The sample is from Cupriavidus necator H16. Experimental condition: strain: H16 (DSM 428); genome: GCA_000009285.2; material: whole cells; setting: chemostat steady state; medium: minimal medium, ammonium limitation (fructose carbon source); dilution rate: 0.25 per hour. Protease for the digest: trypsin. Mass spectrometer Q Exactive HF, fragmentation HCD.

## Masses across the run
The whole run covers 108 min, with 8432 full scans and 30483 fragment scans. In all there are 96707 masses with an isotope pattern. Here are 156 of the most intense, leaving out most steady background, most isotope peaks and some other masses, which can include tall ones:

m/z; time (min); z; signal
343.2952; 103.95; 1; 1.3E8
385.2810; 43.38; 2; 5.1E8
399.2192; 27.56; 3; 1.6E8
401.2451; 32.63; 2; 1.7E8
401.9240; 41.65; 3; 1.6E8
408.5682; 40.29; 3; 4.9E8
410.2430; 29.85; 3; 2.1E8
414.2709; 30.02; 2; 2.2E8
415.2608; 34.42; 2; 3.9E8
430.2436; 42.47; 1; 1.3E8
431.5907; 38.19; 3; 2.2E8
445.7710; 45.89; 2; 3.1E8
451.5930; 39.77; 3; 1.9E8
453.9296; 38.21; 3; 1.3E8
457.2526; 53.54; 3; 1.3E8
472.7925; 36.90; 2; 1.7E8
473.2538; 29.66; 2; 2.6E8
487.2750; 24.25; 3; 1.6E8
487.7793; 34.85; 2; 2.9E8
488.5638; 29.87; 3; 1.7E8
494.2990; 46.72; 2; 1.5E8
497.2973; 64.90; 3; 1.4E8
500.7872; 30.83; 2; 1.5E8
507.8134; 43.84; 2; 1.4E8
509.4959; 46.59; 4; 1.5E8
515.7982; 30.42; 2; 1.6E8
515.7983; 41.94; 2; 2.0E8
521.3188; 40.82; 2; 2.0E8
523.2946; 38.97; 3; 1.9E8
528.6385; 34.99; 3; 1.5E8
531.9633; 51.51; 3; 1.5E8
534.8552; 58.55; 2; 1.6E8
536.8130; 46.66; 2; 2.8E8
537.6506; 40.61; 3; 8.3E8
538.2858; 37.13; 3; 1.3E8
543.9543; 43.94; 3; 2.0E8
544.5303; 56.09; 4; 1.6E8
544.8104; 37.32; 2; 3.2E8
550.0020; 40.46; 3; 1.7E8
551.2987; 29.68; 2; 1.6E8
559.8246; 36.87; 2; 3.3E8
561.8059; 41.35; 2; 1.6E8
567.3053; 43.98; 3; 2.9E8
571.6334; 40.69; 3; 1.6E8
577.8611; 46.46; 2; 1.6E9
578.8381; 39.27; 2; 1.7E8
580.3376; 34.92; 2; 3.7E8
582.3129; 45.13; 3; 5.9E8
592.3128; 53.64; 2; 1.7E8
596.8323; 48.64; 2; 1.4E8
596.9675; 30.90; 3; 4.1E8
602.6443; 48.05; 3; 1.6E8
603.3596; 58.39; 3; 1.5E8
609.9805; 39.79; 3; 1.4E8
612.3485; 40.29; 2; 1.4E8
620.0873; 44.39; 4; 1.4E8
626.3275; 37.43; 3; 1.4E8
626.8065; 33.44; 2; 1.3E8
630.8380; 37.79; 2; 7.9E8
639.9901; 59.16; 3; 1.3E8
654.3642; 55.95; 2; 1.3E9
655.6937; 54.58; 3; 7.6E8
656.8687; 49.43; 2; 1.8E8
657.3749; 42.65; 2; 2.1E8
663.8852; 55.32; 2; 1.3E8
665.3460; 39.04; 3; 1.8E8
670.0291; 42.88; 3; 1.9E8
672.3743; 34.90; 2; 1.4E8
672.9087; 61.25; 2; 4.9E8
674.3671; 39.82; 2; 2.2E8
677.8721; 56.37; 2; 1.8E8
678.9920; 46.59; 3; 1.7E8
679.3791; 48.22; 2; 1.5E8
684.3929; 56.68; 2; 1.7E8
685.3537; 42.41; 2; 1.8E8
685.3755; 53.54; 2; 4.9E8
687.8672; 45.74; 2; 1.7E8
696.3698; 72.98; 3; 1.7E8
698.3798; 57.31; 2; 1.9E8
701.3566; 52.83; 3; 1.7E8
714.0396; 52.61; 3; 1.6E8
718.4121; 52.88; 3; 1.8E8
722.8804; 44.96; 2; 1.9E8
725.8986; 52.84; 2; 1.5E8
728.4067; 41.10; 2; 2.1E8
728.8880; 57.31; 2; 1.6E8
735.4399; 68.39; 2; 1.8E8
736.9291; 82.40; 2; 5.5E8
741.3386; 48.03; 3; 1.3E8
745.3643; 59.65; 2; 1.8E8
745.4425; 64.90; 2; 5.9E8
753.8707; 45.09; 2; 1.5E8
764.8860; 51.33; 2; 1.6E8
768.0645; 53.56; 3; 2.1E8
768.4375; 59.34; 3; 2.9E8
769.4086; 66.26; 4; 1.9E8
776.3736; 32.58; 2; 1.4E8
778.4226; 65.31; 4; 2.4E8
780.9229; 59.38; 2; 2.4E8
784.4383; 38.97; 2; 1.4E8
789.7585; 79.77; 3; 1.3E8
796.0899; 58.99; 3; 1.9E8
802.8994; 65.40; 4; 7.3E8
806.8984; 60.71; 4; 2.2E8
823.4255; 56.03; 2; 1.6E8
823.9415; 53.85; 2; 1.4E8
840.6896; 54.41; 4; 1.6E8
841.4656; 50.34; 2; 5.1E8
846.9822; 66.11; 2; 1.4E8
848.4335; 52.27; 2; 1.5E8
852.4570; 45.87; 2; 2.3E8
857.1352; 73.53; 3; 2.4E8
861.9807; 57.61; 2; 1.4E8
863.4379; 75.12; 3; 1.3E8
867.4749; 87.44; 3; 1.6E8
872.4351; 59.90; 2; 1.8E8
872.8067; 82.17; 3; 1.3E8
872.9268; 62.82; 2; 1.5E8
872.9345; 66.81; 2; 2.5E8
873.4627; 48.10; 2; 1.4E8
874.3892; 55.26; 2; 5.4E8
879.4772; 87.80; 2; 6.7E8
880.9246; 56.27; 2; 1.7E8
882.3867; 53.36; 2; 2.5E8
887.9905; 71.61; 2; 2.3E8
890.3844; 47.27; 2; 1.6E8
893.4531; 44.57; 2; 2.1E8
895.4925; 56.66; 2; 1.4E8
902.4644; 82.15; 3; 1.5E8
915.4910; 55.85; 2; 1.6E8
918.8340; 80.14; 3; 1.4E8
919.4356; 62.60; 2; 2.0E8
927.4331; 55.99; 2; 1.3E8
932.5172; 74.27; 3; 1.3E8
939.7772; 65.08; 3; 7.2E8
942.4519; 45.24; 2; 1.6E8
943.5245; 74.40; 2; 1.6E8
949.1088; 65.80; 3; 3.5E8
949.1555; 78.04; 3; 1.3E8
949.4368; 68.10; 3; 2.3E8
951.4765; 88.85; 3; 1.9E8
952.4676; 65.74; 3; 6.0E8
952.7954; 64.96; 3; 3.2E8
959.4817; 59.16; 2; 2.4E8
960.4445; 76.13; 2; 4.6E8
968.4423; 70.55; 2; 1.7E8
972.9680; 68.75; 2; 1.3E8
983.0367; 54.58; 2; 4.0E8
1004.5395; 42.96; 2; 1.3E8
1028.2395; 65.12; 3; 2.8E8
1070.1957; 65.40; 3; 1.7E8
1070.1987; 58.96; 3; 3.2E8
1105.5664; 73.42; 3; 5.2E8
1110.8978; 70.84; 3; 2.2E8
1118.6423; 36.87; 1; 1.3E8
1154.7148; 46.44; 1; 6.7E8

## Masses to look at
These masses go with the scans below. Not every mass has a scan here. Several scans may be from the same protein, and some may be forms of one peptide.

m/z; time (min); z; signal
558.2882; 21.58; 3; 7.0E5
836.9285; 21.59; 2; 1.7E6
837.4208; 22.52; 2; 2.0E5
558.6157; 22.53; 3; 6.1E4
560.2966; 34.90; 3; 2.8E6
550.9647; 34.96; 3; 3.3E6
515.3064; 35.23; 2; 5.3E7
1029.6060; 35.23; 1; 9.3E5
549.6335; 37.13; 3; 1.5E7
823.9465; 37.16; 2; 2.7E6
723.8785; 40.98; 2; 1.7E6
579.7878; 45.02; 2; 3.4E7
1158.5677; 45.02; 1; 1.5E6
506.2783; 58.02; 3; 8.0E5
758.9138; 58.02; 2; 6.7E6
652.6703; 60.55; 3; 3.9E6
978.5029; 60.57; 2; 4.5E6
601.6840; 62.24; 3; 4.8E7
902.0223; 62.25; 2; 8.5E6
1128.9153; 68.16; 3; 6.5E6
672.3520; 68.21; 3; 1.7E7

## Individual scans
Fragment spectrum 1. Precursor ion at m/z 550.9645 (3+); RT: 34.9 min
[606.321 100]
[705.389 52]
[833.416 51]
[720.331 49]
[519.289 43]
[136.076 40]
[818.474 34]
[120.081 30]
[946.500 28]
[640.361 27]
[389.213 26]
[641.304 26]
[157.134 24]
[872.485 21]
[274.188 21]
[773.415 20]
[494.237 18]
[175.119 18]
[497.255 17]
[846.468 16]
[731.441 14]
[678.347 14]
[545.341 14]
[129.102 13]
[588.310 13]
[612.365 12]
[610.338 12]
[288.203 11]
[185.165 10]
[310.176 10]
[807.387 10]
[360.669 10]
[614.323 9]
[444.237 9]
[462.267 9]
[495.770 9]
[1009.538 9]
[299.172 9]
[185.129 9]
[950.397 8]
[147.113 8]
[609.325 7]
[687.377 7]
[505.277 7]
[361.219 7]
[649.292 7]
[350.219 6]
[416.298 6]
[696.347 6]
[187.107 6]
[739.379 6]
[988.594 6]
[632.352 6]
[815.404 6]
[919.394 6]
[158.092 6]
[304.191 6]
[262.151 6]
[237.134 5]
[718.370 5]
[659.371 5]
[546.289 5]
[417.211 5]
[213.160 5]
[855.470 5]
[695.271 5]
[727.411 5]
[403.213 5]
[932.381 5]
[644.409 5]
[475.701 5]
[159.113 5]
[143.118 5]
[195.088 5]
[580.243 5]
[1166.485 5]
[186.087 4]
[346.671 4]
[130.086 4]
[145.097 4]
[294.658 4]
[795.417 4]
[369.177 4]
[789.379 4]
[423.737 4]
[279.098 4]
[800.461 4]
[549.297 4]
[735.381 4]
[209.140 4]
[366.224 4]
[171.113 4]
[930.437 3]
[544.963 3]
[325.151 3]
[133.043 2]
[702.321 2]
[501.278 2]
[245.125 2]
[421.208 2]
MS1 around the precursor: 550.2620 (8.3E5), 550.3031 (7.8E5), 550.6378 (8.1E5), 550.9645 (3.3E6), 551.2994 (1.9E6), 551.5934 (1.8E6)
Proposed peptides: {"KW(+3.99)DSQAILVSGTVSR": 0.90}
Peak labels: 175.119 is y1, 262.151 is y2, 361.219 is y3, 462.267 is y4, 519.289 is y5, 606.321 is y6, 705.389 is y7, 818.474 is y8, 649.292 is b5, 325.151 is b5^2, 720.331 is b6, 360.669 is b6^2, 833.416 is b7, 417.211 is b7^2, 946.500 is b8, 158.092 is y1-NH3, 245.125 is y2-NH3, 501.278 is y5-H2O, 588.310 is y6-H2O, 294.658 is y6-H2O^2, 687.377 is y7-H2O, 800.461 is y8-H2O, 702.321 is b6-H2O, 815.404 is b7-H2O, 544.963 is precursor-H2O^3, 157.134 is internal-AI-CO, 159.113 is internal-VS-CO, 185.129 is internal-AI, 185.165 is internal-LV-CO, 187.107 is internal-VS, 213.160 is internal-LV

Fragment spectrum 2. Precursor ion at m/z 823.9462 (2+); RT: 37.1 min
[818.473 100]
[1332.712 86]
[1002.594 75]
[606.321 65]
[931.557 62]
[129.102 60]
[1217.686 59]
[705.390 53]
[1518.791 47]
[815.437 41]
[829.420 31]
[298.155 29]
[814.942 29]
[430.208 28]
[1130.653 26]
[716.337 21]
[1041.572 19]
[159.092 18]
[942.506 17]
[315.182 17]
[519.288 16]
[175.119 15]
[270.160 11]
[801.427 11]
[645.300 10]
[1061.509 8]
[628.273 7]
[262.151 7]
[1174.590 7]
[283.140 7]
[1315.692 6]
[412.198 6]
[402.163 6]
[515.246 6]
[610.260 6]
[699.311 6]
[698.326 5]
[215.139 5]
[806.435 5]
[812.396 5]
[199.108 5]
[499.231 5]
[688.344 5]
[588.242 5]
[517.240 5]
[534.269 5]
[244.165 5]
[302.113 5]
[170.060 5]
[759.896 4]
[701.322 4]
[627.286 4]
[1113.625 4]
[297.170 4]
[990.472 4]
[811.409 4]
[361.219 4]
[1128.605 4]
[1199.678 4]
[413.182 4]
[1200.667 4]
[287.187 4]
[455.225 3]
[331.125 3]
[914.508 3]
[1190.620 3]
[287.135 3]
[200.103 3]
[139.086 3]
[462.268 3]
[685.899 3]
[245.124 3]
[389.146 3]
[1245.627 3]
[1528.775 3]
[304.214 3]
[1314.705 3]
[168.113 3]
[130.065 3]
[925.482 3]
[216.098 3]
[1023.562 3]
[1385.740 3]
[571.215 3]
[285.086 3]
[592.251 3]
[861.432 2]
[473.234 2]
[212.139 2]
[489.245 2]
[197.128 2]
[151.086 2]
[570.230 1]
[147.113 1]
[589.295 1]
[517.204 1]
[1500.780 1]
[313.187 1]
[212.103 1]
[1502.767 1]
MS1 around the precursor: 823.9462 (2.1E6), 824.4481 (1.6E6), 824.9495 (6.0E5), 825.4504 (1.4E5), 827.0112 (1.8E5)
Relative to scan 1, the neutral mass is about 3.99 Da lighter. Shared peaks include scan 1's y1, y2, y3, y4, y5, y6, y7 and y8. Moved by the same mass: scan 1's b5 to 645.300, b6 to 716.337, b7 to 829.420, b8 to 942.506.
Proposed peptides: {"KWDSQAILVSGTVSR": 0.99}
Peak labels: 175.119 is y1, 262.151 is y2, 361.219 is y3, 462.268 is y4, 519.288 is y5, 606.321 is y6, 705.390 is y7, 818.473 is y8, 931.557 is y9, 1002.594 is y10, 1130.653 is y11, 1217.686 is y12, 1332.712 is y13, 1518.791 is y14, 759.896 is y14^2, 315.182 is b2, 430.208 is b3, 517.240 is b4, 645.300 is b5, 716.337 is b6, 829.420 is b7, 942.506 is b8, 1041.572 is b9, 1128.605 is b10, 1385.740 is b13, 245.124 is y2-NH3, 589.295 is y6-NH3, 1113.625 is y11-NH3, 1199.678 is y12-H2O, 1200.667 is y12-NH3, 1314.705 is y13-H2O, 1315.692 is y13-NH3, 1500.780 is y14-H2O, 297.170 is b2-H2O, 298.155 is b2-NH3, 412.198 is b3-H2O, 413.182 is b3-NH3, 499.231 is b4-H2O, 627.286 is b5-H2O, 628.273 is b5-NH3, 698.326 is b6-H2O, 699.311 is b6-NH3, 811.409 is b7-H2O, 812.396 is b7-NH3, 925.482 is b8-NH3, 1023.562 is b9-H2O, 287.187 is a2, 489.245 is a4, 688.344 is a6, 801.427 is a7, 914.508 is a8, 814.942 is precursor-H2O^2, 815.437 is precursor-NH3^2, 200.103 is internal-QA, 216.098 is internal-SQ, 287.135 is internal-SQA, 302.113 is internal-WD, 313.187 is internal-QAI, 331.125 is internal-DSQ, 389.146 is internal-WDS, 402.163 is internal-DSQA, 517.204 is internal-WDSQ, 159.092 is imm W

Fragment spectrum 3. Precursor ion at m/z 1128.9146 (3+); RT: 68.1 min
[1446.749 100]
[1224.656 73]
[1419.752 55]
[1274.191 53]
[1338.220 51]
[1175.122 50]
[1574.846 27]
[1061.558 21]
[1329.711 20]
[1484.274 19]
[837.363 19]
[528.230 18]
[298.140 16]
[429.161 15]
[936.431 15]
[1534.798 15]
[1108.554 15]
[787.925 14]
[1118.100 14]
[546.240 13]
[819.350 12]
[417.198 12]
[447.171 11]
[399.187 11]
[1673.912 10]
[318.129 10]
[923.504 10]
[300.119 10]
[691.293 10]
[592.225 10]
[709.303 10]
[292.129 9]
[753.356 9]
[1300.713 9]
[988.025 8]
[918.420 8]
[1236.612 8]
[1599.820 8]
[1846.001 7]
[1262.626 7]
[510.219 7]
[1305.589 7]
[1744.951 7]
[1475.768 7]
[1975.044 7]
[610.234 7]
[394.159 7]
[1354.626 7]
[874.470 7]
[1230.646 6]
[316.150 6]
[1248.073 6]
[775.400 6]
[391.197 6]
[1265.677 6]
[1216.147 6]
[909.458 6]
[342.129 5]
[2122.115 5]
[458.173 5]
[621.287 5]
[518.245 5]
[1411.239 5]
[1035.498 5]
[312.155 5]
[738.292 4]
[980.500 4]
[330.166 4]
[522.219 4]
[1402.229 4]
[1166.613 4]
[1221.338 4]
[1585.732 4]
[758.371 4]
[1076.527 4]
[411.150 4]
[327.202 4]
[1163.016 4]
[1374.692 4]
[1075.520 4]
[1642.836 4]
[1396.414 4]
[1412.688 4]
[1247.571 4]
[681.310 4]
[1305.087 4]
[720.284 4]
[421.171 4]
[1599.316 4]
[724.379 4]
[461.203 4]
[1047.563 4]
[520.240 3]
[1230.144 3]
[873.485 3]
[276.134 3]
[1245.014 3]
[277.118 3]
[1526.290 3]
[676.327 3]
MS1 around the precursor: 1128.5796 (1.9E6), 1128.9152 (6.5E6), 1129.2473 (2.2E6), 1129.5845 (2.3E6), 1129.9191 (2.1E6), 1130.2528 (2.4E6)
Proposed peptides: {"VSETEYQVVNLFETAVKPLQGAARPSQFQF isolated at M+1": 0.99}
Peak labels: 753.356 is y6, 909.458 is y7, 980.500 is y8, 1108.554 is y10, 1236.612 is y11, 1446.749 is y13, 1574.846 is y14, 787.925 is y14^2, 1673.912 is y15, 1744.951 is y16, 1846.001 is y17, 923.504 is y17^2, 1975.044 is y18, 988.025 is y18^2, 2122.115 is y19, 1061.558 is y19^2, 1118.100 is y20^2, 1175.122 is y21^2, 1224.656 is y22^2, 1274.191 is y23^2, 1338.220 is y24^2, 1419.752 is y25^2, 1484.274 is y26^2, 1534.798 is y27^2, 1599.316 is y28^2, 1642.836 is y29^2, 316.150 is b3, 417.198 is b4, 546.240 is b5, 709.303 is b6, 837.363 is b7, 936.431 is b8, 1035.498 is b9, 1262.626 is b11, 276.134 is y2-H2O, 277.118 is y2-NH3, 1166.613 is y21-NH3^2, 1216.147 is y22-NH3^2, 1265.677 is y23-NH3^2, 1329.711 is y24-NH3^2, 1411.239 is y25-NH3^2, 1475.768 is y26-NH3^2, 1526.290 is y27-NH3^2, 298.140 is b3-H2O, 399.187 is b4-H2O, 528.230 is b5-H2O, 691.293 is b6-H2O, 819.350 is b7-H2O, 918.420 is b8-H2O, 518.245 is a5, 681.310 is a6, 292.129 is internal-YQ, 300.119 is internal-SET-H2O, 318.129 is internal-SET, 327.202 is internal-QVV, 391.197 is internal-YQV, 394.159 is internal-TEY, 421.171 is internal-EYQ, 447.171 is internal-SETE, 520.240 is internal-EYQV, 522.219 is internal-TEYQ, 1599.820 is y28^2 isotope

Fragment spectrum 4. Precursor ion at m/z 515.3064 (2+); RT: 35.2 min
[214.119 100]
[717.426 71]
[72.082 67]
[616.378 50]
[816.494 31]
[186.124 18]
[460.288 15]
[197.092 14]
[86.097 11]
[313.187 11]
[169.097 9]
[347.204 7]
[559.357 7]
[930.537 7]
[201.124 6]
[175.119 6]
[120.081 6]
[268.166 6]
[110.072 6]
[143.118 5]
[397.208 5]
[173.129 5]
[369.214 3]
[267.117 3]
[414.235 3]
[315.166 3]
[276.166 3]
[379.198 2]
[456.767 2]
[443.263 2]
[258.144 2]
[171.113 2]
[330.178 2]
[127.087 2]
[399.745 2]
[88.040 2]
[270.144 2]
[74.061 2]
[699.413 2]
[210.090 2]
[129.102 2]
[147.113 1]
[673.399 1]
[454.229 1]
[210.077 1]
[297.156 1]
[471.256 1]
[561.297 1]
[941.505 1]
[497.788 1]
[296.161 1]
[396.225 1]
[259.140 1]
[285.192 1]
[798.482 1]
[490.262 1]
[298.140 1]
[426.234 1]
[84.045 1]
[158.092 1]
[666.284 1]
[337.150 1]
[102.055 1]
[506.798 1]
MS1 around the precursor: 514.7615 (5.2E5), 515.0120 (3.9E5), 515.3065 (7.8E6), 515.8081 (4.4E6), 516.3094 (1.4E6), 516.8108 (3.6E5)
Proposed peptides: {"VNVTGVLATR": 0.99}
Peak labels: 175.119 is y1, 276.166 is y2, 347.204 is y3, 460.288 is y4, 559.357 is y5, 616.378 is y6, 717.426 is y7, 816.494 is y8, 930.537 is y9, 214.119 is b2, 313.187 is b3, 414.235 is b4, 471.256 is b5, 158.092 is y1-NH3, 259.140 is y2-NH3, 330.178 is y3-NH3, 443.263 is y4-NH3, 699.413 is y7-H2O, 798.482 is y8-H2O, 399.745 is y8-H2O^2, 456.767 is y9-H2O^2, 197.092 is b2-NH3, 296.161 is b3-NH3, 396.225 is b4-H2O, 397.208 is b4-NH3, 454.229 is b5-NH3, 186.124 is a2, 285.192 is a3, 506.798 is precursor-NH3^2, 173.129 is internal-VT-CO, 201.124 is internal-VT, 258.144 is internal-VTG, 297.156 is internal-NVT-H2O, 315.166 is internal-NVT, 72.082 is imm V, 74.061 is imm T, 86.097 is imm L/I

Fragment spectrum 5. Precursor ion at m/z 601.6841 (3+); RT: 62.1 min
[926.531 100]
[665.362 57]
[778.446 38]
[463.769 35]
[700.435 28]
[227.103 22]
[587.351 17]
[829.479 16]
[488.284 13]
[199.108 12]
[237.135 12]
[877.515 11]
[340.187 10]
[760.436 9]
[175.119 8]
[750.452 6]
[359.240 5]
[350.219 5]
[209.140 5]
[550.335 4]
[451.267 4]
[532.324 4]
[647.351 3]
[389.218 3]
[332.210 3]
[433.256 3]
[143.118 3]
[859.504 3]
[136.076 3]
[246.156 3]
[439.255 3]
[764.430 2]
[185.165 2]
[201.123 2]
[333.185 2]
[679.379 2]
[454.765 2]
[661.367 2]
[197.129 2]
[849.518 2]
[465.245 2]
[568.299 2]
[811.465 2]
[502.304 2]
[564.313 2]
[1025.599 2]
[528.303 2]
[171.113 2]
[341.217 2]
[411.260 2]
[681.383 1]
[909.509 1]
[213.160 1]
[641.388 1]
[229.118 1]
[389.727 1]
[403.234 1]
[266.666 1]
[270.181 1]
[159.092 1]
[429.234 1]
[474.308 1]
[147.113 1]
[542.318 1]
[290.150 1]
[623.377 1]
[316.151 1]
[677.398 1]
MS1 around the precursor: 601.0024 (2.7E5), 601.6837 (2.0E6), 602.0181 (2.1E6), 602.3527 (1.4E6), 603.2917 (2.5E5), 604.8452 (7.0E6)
Proposed peptides: {"HVLTVDIVPELVELAR": 0.99}
Peak labels: 175.119 is y1, 246.156 is y2, 359.240 is y3, 488.284 is y4, 587.351 is y5, 700.435 is y6, 829.479 is y7, 926.531 is y8, 463.769 is y8^2, 1025.599 is y9, 237.135 is b2, 350.219 is b3, 451.267 is b4, 550.335 is b5, 665.362 is b6, 333.185 is b6^2, 778.446 is b7, 389.727 is b7^2, 877.515 is b8, 811.465 is y7-H2O, 909.509 is y8-NH3, 454.765 is y8-H2O^2, 332.210 is b3-H2O, 433.256 is b4-H2O, 532.324 is b5-H2O, 266.666 is b5-H2O^2, 647.351 is b6-H2O, 760.436 is b7-H2O, 859.504 is b8-H2O, 209.140 is a2, 750.452 is a7, 849.518 is a8, 185.165 is internal-VL-CO, 197.129 is internal-VP, 199.108 is internal-PE-CO, 201.123 is internal-TV, 213.160 is internal-VL, 227.103 is internal-PE, 229.118 is internal-DI, 316.151 is internal-TVD, 340.187 is internal-PEL, 429.234 is internal-LTVD, 439.255 is internal-IVPE, 568.299 is internal-PELVE, 681.383 is internal-PELVEL

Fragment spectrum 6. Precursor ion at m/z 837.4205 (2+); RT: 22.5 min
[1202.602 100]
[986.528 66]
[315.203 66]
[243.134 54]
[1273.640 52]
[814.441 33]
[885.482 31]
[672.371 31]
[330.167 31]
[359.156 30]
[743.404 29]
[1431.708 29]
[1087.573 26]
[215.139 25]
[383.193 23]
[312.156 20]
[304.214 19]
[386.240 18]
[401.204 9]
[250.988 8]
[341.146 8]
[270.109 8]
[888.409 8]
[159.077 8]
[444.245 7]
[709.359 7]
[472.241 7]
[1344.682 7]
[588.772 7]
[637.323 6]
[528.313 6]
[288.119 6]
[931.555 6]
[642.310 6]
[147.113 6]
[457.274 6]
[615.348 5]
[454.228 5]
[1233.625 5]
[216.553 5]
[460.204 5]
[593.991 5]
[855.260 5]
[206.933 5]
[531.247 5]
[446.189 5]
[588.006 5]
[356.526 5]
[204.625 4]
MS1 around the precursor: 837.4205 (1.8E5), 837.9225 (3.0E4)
Proposed peptides: {"IESAAN(+0.98)TTAAAGSAAAPAK": 0.99}
Peak labels: 147.113 is y1, 315.203 is y3, 386.240 is y4, 457.274 is y5, 528.313 is y6, 615.348 is y7, 672.371 is y8, 743.404 is y9, 814.441 is y10, 885.482 is y11, 986.528 is y12, 1087.573 is y13, 1202.602 is y14, 1273.640 is y15, 637.323 is y15^2, 1344.682 is y16, 1431.708 is y17, 243.134 is b2, 330.167 is b3, 401.204 is b4, 472.241 is b5, 312.156 is b3-H2O, 383.193 is b4-H2O, 454.228 is b5-H2O, 215.139 is a2, 444.245 is a5, 159.077 is internal-SA, 270.109 is internal-ESA-H2O, 288.119 is internal-ESA, 359.156 is internal-ESAA

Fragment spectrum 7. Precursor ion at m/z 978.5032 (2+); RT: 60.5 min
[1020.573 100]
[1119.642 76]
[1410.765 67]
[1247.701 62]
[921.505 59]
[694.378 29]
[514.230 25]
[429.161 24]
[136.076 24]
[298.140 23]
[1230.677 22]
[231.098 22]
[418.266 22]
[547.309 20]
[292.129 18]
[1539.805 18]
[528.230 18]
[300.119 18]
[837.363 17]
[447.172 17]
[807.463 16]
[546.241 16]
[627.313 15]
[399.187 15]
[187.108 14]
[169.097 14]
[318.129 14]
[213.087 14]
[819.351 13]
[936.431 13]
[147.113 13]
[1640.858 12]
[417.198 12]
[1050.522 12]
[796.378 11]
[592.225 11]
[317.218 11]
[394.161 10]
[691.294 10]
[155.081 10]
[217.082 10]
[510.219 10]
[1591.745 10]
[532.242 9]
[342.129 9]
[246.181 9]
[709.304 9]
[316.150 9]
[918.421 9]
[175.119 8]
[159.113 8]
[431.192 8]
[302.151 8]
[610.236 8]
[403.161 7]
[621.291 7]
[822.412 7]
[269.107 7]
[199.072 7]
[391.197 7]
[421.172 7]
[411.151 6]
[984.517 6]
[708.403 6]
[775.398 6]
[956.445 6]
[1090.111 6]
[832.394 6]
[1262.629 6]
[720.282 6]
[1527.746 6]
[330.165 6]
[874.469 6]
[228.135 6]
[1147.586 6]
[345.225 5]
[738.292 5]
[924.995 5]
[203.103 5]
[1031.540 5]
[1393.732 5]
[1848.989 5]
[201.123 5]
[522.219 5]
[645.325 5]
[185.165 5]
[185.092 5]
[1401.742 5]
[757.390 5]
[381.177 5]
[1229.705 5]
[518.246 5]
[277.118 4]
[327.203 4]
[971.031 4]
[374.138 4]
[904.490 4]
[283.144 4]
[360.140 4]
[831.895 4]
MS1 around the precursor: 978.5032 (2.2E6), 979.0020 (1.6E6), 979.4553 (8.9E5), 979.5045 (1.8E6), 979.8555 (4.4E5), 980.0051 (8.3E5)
Proposed peptides: {"VSETEYQVVNLFETAVK": 0.99}
Peak labels: 147.113 is y1, 246.181 is y2, 317.218 is y3, 418.266 is y4, 547.309 is y5, 694.378 is y6, 807.463 is y7, 921.505 is y8, 1020.573 is y9, 1119.642 is y10, 1247.701 is y11, 1410.765 is y12, 1539.805 is y13, 1640.858 is y14, 187.108 is b2, 316.150 is b3, 417.198 is b4, 546.241 is b5, 709.304 is b6, 837.363 is b7, 936.431 is b8, 1262.629 is b11, 1230.677 is y11-NH3, 1393.732 is y12-NH3, 169.097 is b2-H2O, 298.140 is b3-H2O, 399.187 is b4-H2O, 528.230 is b5-H2O, 691.294 is b6-H2O, 819.351 is b7-H2O, 918.421 is b8-H2O, 159.113 is a2, 518.246 is a5, 199.072 is internal-SE-H2O, 203.103 is internal-ET-CO, 213.087 is internal-ET-H2O, 217.082 is internal-SE, 228.135 is internal-QV, 231.098 is internal-ET, 277.118 is internal-FE, 292.129 is internal-YQ, 300.119 is internal-SET-H2O, 318.129 is internal-SET, 327.203 is internal-QVV, 342.129 is internal-ETE-H2O, 360.140 is internal-ETE, 391.197 is internal-YQV, 394.161 is internal-TEY, 403.161 is internal-EYQ-H2O, 421.172 is internal-EYQ, 447.172 is internal-SETE, 522.219 is internal-TEYQ, 136.076 is imm Y

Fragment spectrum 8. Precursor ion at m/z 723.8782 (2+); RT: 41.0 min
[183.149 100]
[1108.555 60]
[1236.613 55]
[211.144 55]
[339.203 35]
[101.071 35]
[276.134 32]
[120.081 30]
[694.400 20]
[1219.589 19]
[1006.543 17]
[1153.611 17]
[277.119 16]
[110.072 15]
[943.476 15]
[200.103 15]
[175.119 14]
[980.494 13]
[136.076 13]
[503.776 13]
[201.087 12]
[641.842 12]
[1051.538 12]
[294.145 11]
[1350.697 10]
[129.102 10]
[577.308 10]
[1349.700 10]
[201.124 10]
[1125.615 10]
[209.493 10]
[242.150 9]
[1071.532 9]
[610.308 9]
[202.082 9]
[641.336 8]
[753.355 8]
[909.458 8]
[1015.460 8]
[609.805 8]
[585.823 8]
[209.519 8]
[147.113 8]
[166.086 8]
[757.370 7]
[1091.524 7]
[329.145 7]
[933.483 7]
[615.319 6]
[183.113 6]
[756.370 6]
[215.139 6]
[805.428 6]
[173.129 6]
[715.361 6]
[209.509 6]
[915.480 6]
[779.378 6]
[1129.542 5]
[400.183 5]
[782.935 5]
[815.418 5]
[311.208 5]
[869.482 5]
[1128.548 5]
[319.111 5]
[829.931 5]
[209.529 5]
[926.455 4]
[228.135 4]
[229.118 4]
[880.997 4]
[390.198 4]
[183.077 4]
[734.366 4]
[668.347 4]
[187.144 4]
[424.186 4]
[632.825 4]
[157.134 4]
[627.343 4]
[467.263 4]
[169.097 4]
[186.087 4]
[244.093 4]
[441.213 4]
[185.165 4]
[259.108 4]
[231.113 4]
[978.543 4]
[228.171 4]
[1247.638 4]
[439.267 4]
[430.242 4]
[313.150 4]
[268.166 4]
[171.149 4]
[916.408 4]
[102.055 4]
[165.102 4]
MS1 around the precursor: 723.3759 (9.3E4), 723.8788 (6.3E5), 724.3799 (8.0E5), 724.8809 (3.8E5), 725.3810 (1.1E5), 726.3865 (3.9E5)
Proposed peptides: {"PLQGAARPSQFQF": 0.99}
Peak labels: 166.086 is y1, 294.145 is y2, 441.213 is y3, 753.355 is y6, 909.458 is y7, 980.494 is y8, 1051.538 is y9, 1108.555 is y10, 1236.613 is y11, 1349.700 is y12, 211.144 is b2, 339.203 is b3, 467.263 is b5, 694.400 is b7, 1006.543 is b10, 503.776 is b10^2, 1153.611 is b11, 577.308 is b11^2, 641.336 is b12^2, 276.134 is y2-H2O, 277.119 is y2-NH3, 424.186 is y3-NH3, 1091.524 is y10-NH3, 1219.589 is y11-NH3, 609.805 is y11-H2O^2, 632.825 is b12-NH3^2, 183.149 is a2, 311.208 is a3, 439.267 is a5, 978.543 is a10, 1125.615 is a11, 715.361 is precursor-NH3^2, 186.087 is internal-QG, 200.103 is internal-GAA, 242.150 is internal-LQ, 313.150 is internal-PSQ, 101.071 is imm Q, 120.081 is imm F, 610.308 is y11-H2O^2 isotope, 641.842 is b12^2 isotope, 1350.697 is y12 isotope

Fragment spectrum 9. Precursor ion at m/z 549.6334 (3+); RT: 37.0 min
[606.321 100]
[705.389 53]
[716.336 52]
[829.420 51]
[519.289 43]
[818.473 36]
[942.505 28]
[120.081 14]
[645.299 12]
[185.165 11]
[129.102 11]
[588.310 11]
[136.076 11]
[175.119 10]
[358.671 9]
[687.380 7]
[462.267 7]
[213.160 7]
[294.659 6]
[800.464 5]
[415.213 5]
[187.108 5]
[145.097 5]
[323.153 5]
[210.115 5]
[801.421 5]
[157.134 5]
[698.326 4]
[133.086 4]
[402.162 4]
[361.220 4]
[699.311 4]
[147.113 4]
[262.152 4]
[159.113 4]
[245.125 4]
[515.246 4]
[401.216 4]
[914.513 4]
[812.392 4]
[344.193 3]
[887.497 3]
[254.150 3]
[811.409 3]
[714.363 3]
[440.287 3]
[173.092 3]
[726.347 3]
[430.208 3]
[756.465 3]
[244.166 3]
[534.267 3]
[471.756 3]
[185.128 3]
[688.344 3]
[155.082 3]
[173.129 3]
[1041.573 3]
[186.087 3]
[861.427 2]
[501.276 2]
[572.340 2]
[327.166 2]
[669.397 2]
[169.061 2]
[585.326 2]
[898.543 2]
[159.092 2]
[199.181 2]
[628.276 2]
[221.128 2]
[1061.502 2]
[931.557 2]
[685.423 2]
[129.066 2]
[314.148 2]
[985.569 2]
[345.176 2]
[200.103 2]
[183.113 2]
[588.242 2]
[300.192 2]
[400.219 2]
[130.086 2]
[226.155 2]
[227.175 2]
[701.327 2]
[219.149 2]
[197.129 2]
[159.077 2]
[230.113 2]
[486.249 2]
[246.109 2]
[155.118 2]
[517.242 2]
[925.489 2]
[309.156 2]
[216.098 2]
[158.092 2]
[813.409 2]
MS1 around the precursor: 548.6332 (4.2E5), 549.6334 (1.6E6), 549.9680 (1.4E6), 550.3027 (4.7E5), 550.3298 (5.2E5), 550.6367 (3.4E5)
Same neutral mass as scan 2, in a different charge state and at about the same time. The peaks in common include that scan's y2, y3, y4, y5, y6, y7, y8 and y9.
Proposed peptides: {"KWDSQAILVSGTVSR": 0.99}
Peak labels: 175.119 is y1, 262.152 is y2, 361.220 is y3, 462.267 is y4, 519.289 is y5, 606.321 is y6, 705.389 is y7, 818.473 is y8, 931.557 is y9, 158.092 is b2^2, 430.208 is b3, 517.242 is b4, 645.299 is b5, 323.153 is b5^2, 716.336 is b6, 358.671 is b6^2, 829.420 is b7, 415.213 is b7^2, 942.505 is b8, 471.756 is b8^2, 1041.573 is b9, 245.125 is y2-NH3, 344.193 is y3-NH3, 501.276 is y5-H2O, 588.310 is y6-H2O, 294.659 is y6-H2O^2, 687.380 is y7-H2O, 800.464 is y8-H2O, 985.569 is y10-NH3, 628.276 is b5-NH3, 314.148 is b5-H2O^2, 698.326 is b6-H2O, 699.311 is b6-NH3, 811.409 is b7-H2O, 812.392 is b7-NH3, 688.344 is a6, 801.421 is a7, 914.513 is a8, 157.134 is internal-AI-CO, 159.077 is internal-GT, 159.113 is internal-VS-CO, 185.128 is internal-AI, 185.165 is internal-LV-CO, 187.108 is internal-VS, 199.181 is internal-IL-CO, 200.103 is internal-QA, 213.160 is internal-LV, 216.098 is internal-SQ, 227.175 is internal-IL, 246.109 is internal-SGT, 300.192 is internal-LVS, 345.176 is internal-VSGT, 400.219 is internal-SQAI, 402.162 is internal-DSQA, 159.092 is imm W

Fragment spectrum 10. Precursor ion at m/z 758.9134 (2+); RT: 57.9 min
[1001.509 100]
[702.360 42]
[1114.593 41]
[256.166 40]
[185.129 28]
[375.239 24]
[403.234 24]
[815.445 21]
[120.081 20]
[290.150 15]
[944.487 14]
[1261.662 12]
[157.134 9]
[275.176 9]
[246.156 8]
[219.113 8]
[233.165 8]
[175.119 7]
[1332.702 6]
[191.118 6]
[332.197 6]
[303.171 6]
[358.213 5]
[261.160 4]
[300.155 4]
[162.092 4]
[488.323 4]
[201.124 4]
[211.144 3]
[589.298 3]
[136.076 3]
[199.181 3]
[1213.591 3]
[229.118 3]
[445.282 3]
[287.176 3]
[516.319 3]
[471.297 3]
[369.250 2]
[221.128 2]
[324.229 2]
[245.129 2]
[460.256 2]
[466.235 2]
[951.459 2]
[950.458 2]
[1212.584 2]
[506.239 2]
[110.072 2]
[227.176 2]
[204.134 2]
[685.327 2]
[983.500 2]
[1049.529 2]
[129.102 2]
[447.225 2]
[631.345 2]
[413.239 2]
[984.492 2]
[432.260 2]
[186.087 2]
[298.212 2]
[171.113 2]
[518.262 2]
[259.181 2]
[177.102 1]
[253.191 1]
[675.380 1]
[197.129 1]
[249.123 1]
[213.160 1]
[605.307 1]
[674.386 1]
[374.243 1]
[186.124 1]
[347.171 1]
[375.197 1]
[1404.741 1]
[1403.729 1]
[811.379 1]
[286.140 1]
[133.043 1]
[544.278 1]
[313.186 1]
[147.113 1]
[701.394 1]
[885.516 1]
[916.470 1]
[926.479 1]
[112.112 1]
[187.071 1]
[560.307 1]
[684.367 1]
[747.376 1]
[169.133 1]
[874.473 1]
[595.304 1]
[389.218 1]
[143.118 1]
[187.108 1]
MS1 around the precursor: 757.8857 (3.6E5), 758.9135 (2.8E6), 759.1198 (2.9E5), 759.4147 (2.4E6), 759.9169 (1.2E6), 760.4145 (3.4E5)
Proposed peptides: {"IAAFIGELPVMEAR": 0.99}
Peak labels: 175.119 is y1, 246.156 is y2, 375.197 is y3, 506.239 is y4, 605.307 is y5, 702.360 is y6, 815.445 is y7, 944.487 is y8, 1001.509 is y9, 1114.593 is y10, 1261.662 is y11, 1332.702 is y12, 1403.729 is y13, 185.129 is b2, 256.166 is b3, 403.234 is b4, 516.319 is b5, 685.327 is y6-NH3, 926.479 is y8-H2O, 983.500 is y9-H2O, 984.492 is y9-NH3, 684.367 is b7-H2O, 157.134 is a2, 375.239 is a4, 488.323 is a5, 143.118 is internal-IG-CO, 169.133 is internal-PV-CO, 171.113 is internal-IG, 187.071 is internal-GE, 191.118 is internal-AF-CO, 197.129 is internal-PV, 211.144 is internal-LP, 219.113 is internal-AF, 233.165 is internal-FI-CO, 261.160 is internal-FI, 290.150 is internal-AAF, 300.155 is internal-IGE, 332.197 is internal-AFI, 389.218 is internal-AFIG, 413.239 is internal-IGEL, 447.225 is internal-FIGE, 120.081 is imm F, 1404.741 is y13 isotope

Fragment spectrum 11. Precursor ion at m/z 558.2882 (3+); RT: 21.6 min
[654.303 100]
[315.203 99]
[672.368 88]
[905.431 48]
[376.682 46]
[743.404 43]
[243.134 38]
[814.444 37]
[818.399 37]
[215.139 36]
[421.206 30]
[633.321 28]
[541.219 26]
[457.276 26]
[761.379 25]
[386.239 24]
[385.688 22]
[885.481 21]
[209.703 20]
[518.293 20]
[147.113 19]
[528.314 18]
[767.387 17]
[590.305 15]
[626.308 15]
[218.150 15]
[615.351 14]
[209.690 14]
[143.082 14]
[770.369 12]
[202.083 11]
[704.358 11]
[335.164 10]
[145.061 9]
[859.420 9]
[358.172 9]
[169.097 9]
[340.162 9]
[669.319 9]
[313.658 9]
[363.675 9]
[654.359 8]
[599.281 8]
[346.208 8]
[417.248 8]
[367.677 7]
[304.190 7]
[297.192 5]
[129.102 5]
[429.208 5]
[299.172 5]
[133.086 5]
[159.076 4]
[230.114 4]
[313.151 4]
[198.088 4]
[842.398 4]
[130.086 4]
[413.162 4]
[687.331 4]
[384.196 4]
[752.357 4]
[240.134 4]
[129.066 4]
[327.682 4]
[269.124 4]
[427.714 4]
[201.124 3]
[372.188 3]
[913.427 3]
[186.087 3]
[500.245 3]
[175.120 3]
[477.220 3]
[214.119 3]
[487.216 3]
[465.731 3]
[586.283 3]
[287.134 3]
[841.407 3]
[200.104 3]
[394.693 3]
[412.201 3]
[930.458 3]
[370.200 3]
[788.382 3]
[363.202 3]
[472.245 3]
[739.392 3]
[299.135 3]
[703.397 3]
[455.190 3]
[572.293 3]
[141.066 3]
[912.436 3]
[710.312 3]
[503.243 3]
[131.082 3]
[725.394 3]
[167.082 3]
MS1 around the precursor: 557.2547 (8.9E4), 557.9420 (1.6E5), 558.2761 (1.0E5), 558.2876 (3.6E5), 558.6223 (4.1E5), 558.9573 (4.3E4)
Relative to scan 6, this peptide measures about 0.98 Da lighter. The peaks in common include scan 6's y4, y5, y6, y7, y8, y9, y10 and y11.
Proposed peptides: {"IESAANTTAAAGSAAAPAK": 0.99}
Peak labels: 147.113 is y1, 218.150 is y2, 315.203 is y3, 386.239 is y4, 457.276 is y5, 528.314 is y6, 615.351 is y7, 672.368 is y8, 743.404 is y9, 814.444 is y10, 885.481 is y11, 243.134 is b2, 472.245 is b5, 586.283 is b6, 687.331 is b7, 788.382 is b8, 859.420 is b9, 930.458 is b10, 129.102 is y1-H2O, 130.086 is y1-NH3, 201.124 is y2-NH3, 297.192 is y3-H2O, 299.172 is y7-H2O^2, 654.359 is y8-H2O, 327.682 is y8-H2O^2, 725.394 is y9-H2O, 363.202 is y9-H2O^2, 669.319 is b7-H2O, 770.369 is b8-H2O, 841.407 is b9-H2O, 912.436 is b10-H2O, 913.427 is b10-NH3, 215.139 is a2, 129.066 is internal-AG, 131.082 is internal-SA-CO, 141.066 is internal-SA-H2O, 143.082 is internal-AA, 145.061 is internal-GS, 159.076 is internal-SA, 169.097 is internal-AP, 186.087 is internal-AN, 200.104 is internal-AAG, 214.119 is internal-AAA, 230.114 is internal-SAA, 240.134 is internal-AAP, 269.124 is internal-ANT-H2O, 287.134 is internal-ANT, 358.172 is internal-AANT
Another precursor seems to contribute: M(+15.99)GHAGALISGGADTAQAK, charge 3, m/z 557.94; its peaks: 346.208 is y3, 413.162 is b4, 417.248 is y4, 518.293 is y5, 541.219 is b6, 633.321 is y6, 654.303 is b7, 704.358 is y7, 761.379 is y8, 767.387 is b8, 818.399 is y9, 905.431 is y10

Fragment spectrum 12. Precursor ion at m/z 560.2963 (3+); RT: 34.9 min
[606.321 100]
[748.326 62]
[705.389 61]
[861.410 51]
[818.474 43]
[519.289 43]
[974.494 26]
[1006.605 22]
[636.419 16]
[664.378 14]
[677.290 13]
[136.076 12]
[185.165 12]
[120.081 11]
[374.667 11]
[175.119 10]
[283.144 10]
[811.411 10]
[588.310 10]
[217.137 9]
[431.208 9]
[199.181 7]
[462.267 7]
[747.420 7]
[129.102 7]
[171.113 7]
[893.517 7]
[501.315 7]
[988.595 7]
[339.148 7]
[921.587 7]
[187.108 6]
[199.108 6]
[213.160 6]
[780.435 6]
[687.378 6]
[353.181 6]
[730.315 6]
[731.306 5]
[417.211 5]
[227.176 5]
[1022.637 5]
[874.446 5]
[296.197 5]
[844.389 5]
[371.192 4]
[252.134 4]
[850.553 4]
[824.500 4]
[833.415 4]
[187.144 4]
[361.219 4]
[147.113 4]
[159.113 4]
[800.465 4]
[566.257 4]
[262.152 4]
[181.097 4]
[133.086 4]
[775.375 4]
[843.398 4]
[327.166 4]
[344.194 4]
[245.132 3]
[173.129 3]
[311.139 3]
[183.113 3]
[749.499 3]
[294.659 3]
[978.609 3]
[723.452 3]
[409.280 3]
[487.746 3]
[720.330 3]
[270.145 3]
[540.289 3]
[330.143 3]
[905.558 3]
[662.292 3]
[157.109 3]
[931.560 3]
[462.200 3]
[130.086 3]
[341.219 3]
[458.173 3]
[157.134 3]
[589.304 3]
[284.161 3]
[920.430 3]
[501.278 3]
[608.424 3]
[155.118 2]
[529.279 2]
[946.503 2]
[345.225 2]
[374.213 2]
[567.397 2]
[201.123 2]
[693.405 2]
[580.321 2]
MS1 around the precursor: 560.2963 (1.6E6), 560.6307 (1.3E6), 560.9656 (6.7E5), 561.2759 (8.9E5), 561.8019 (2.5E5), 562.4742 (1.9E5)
Compared with scan 9, the neutral mass is about 31.99 Da heavier. The peaks in common include that scan's y2, y3, y4, y5, y6, y7, y8 and y9. Moved by the same mass, divided by the ion's charge: scan 9's b3 to 462.200, b5 to 677.290, b5^2 to 339.148, b6 to 748.326, b6^2 to 374.667.
Proposed peptides: {"KW(+31.99)DSQAILVSGTVSR": 0.90}
Peak labels: 175.119 is y1, 262.152 is y2, 361.219 is y3, 462.267 is y4, 519.289 is y5, 606.321 is y6, 705.389 is y7, 818.474 is y8, 931.560 is y9, 462.200 is b3, 677.290 is b5, 339.148 is b5^2, 748.326 is b6, 374.667 is b6^2, 861.410 is b7, 431.208 is b7^2, 974.494 is b8, 487.746 is b8^2, 157.109 is y1-H2O, 344.194 is y3-NH3, 501.278 is y5-H2O, 588.310 is y6-H2O, 294.659 is y6-H2O^2, 687.378 is y7-H2O, 800.465 is y8-H2O, 330.143 is b2-NH3, 730.315 is b6-H2O, 731.306 is b6-NH3, 843.398 is b7-H2O, 844.389 is b7-NH3, 720.330 is a6, 833.415 is a7, 946.503 is a8, 159.113 is internal-VS-CO, 173.129 is internal-TV-CO, 183.113 is internal-TV-H2O, 185.165 is internal-LV-CO, 187.108 is internal-VS, 199.181 is internal-IL-CO, 201.123 is internal-TV, 213.160 is internal-LV, 227.176 is internal-IL

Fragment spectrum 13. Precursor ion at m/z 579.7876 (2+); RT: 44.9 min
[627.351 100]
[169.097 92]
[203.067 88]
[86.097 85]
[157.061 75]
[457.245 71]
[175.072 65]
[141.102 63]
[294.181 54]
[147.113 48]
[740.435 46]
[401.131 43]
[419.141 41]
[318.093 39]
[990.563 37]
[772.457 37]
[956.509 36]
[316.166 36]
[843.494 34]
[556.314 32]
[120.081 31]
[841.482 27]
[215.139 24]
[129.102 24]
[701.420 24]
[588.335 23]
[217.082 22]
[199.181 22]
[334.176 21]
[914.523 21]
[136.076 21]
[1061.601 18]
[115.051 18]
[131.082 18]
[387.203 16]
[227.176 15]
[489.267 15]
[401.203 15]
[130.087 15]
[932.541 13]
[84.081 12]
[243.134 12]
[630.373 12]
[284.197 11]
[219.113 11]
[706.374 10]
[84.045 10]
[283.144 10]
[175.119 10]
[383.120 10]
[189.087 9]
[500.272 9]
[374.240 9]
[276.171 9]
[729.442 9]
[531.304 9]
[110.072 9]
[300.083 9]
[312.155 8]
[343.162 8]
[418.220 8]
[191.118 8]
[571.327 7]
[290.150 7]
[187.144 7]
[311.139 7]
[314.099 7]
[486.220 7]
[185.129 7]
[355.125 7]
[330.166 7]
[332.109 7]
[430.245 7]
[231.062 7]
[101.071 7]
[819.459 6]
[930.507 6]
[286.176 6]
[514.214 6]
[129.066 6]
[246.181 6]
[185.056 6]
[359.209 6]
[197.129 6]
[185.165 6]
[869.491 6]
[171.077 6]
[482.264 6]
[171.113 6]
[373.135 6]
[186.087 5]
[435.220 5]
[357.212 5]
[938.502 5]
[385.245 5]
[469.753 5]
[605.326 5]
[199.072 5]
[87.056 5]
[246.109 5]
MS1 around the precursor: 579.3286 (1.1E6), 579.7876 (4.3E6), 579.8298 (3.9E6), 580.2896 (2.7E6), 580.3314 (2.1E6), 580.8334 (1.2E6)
Proposed peptides: {"SDDTIAVYFK": 0.99}
Peak labels: 147.113 is y1, 294.181 is y2, 457.245 is y3, 556.314 is y4, 627.351 is y5, 740.435 is y6, 841.482 is y7, 956.509 is y8, 203.067 is b2, 318.093 is b3, 419.141 is b4, 129.102 is y1-H2O, 130.087 is y1-NH3, 276.171 is y2-H2O, 938.502 is y8-H2O, 469.753 is y8-H2O^2, 185.056 is b2-H2O, 300.083 is b3-H2O, 401.131 is b4-H2O, 514.214 is b5-H2O, 175.072 is a2, 171.113 is internal-AV, 185.129 is internal-IA, 187.144 is internal-TI-CO, 189.087 is internal-DT-CO, 197.129 is internal-TI-H2O, 199.072 is internal-DT-H2O, 215.139 is internal-TI, 217.082 is internal-DT, 231.062 is internal-DD, 283.144 is internal-YF-CO, 284.197 is internal-IAV, 286.176 is internal-TIA, 311.139 is internal-YF, 312.155 is internal-DTI-H2O, 314.099 is internal-DDT-H2O, 330.166 is internal-DTI, 332.109 is internal-DDT, 334.176 is internal-AVY, 385.245 is internal-TIAV, 401.203 is internal-DTIA, 84.081 is imm K-NH3, 86.097 is imm L/I, 120.081 is imm F, 136.076 is imm Y
Another precursor seems to contribute: LEGQVVLGWR, charge 2, m/z 578.83; its peaks: 175.119 is y1, 243.134 is b2, 418.220 is y3, 531.304 is y4, 630.373 is y5, 729.442 is y6, 914.523 is y8

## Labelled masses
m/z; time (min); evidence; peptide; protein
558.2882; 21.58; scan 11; IESAANTTAAAGSAAAPAK; Hypothetical lipoprotein (Q0JYT8)
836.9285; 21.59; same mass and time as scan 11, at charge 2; IESAANTTAAAGSAAAPAK; Hypothetical lipoprotein (Q0JYT8)
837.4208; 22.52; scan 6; IESAAN(+0.98)TTAAAGSAAAPAK; Hypothetical lipoprotein (Q0JYT8)
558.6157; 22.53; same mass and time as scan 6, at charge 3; IESAAN(+0.98)TTAAAGSAAAPAK; Hypothetical lipoprotein (Q0JYT8)
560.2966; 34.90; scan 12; KW(+31.99)DSQAILVSGTVSR; Hypothetical lipoprotein (Q0JYT8)
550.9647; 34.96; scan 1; KW(+3.99)DSQAILVSGTVSR; Hypothetical lipoprotein (Q0JYT8)
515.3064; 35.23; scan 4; VNVTGVLATR; Hypothetical lipoprotein (Q0JYT8)
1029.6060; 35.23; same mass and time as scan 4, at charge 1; VNVTGVLATR; Hypothetical lipoprotein (Q0JYT8)
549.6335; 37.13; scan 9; KWDSQAILVSGTVSR; Hypothetical lipoprotein (Q0JYT8)
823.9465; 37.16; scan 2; KWDSQAILVSGTVSR; Hypothetical lipoprotein (Q0JYT8)
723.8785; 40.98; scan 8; PLQGAARPSQFQF; pcm
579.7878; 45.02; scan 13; SDDTIAVYFK; Hypothetical lipoprotein (Q0JYT8)
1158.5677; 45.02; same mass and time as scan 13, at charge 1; SDDTIAVYFK; Hypothetical lipoprotein (Q0JYT8)
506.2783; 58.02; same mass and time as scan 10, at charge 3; IAAFIGELPVMEAR; pcm
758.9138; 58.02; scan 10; IAAFIGELPVMEAR; pcm
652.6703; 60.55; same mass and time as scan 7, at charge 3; VSETEYQVVNLFETAVK; pcm
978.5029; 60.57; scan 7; VSETEYQVVNLFETAVK; pcm
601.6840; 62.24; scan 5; HVLTVDIVPELVELAR; pcm
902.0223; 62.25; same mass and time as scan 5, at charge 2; HVLTVDIVPELVELAR; pcm
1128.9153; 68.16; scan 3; VSETEYQVVNLFETAVKPLQGAARPSQFQF isolated at M+1; pcm
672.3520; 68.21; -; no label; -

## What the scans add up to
- Scans 1, 2, 4, 6, 9, 11, 12 and 13: 4 peptides of Hypothetical lipoprotein (H16_B2304, Q0JYT8). These scans cover residues 72-86, 96-105, 138-147 and 168-186 of its 206 residues.
- Scans 3, 5, 7, 8 and 10: 5 peptides of Protein-L-isoaspartate O-methyltransferase (pcm, Q0K7R8). These scans cover residues 101-116, 170-183 and 188-217 of its 217 residues.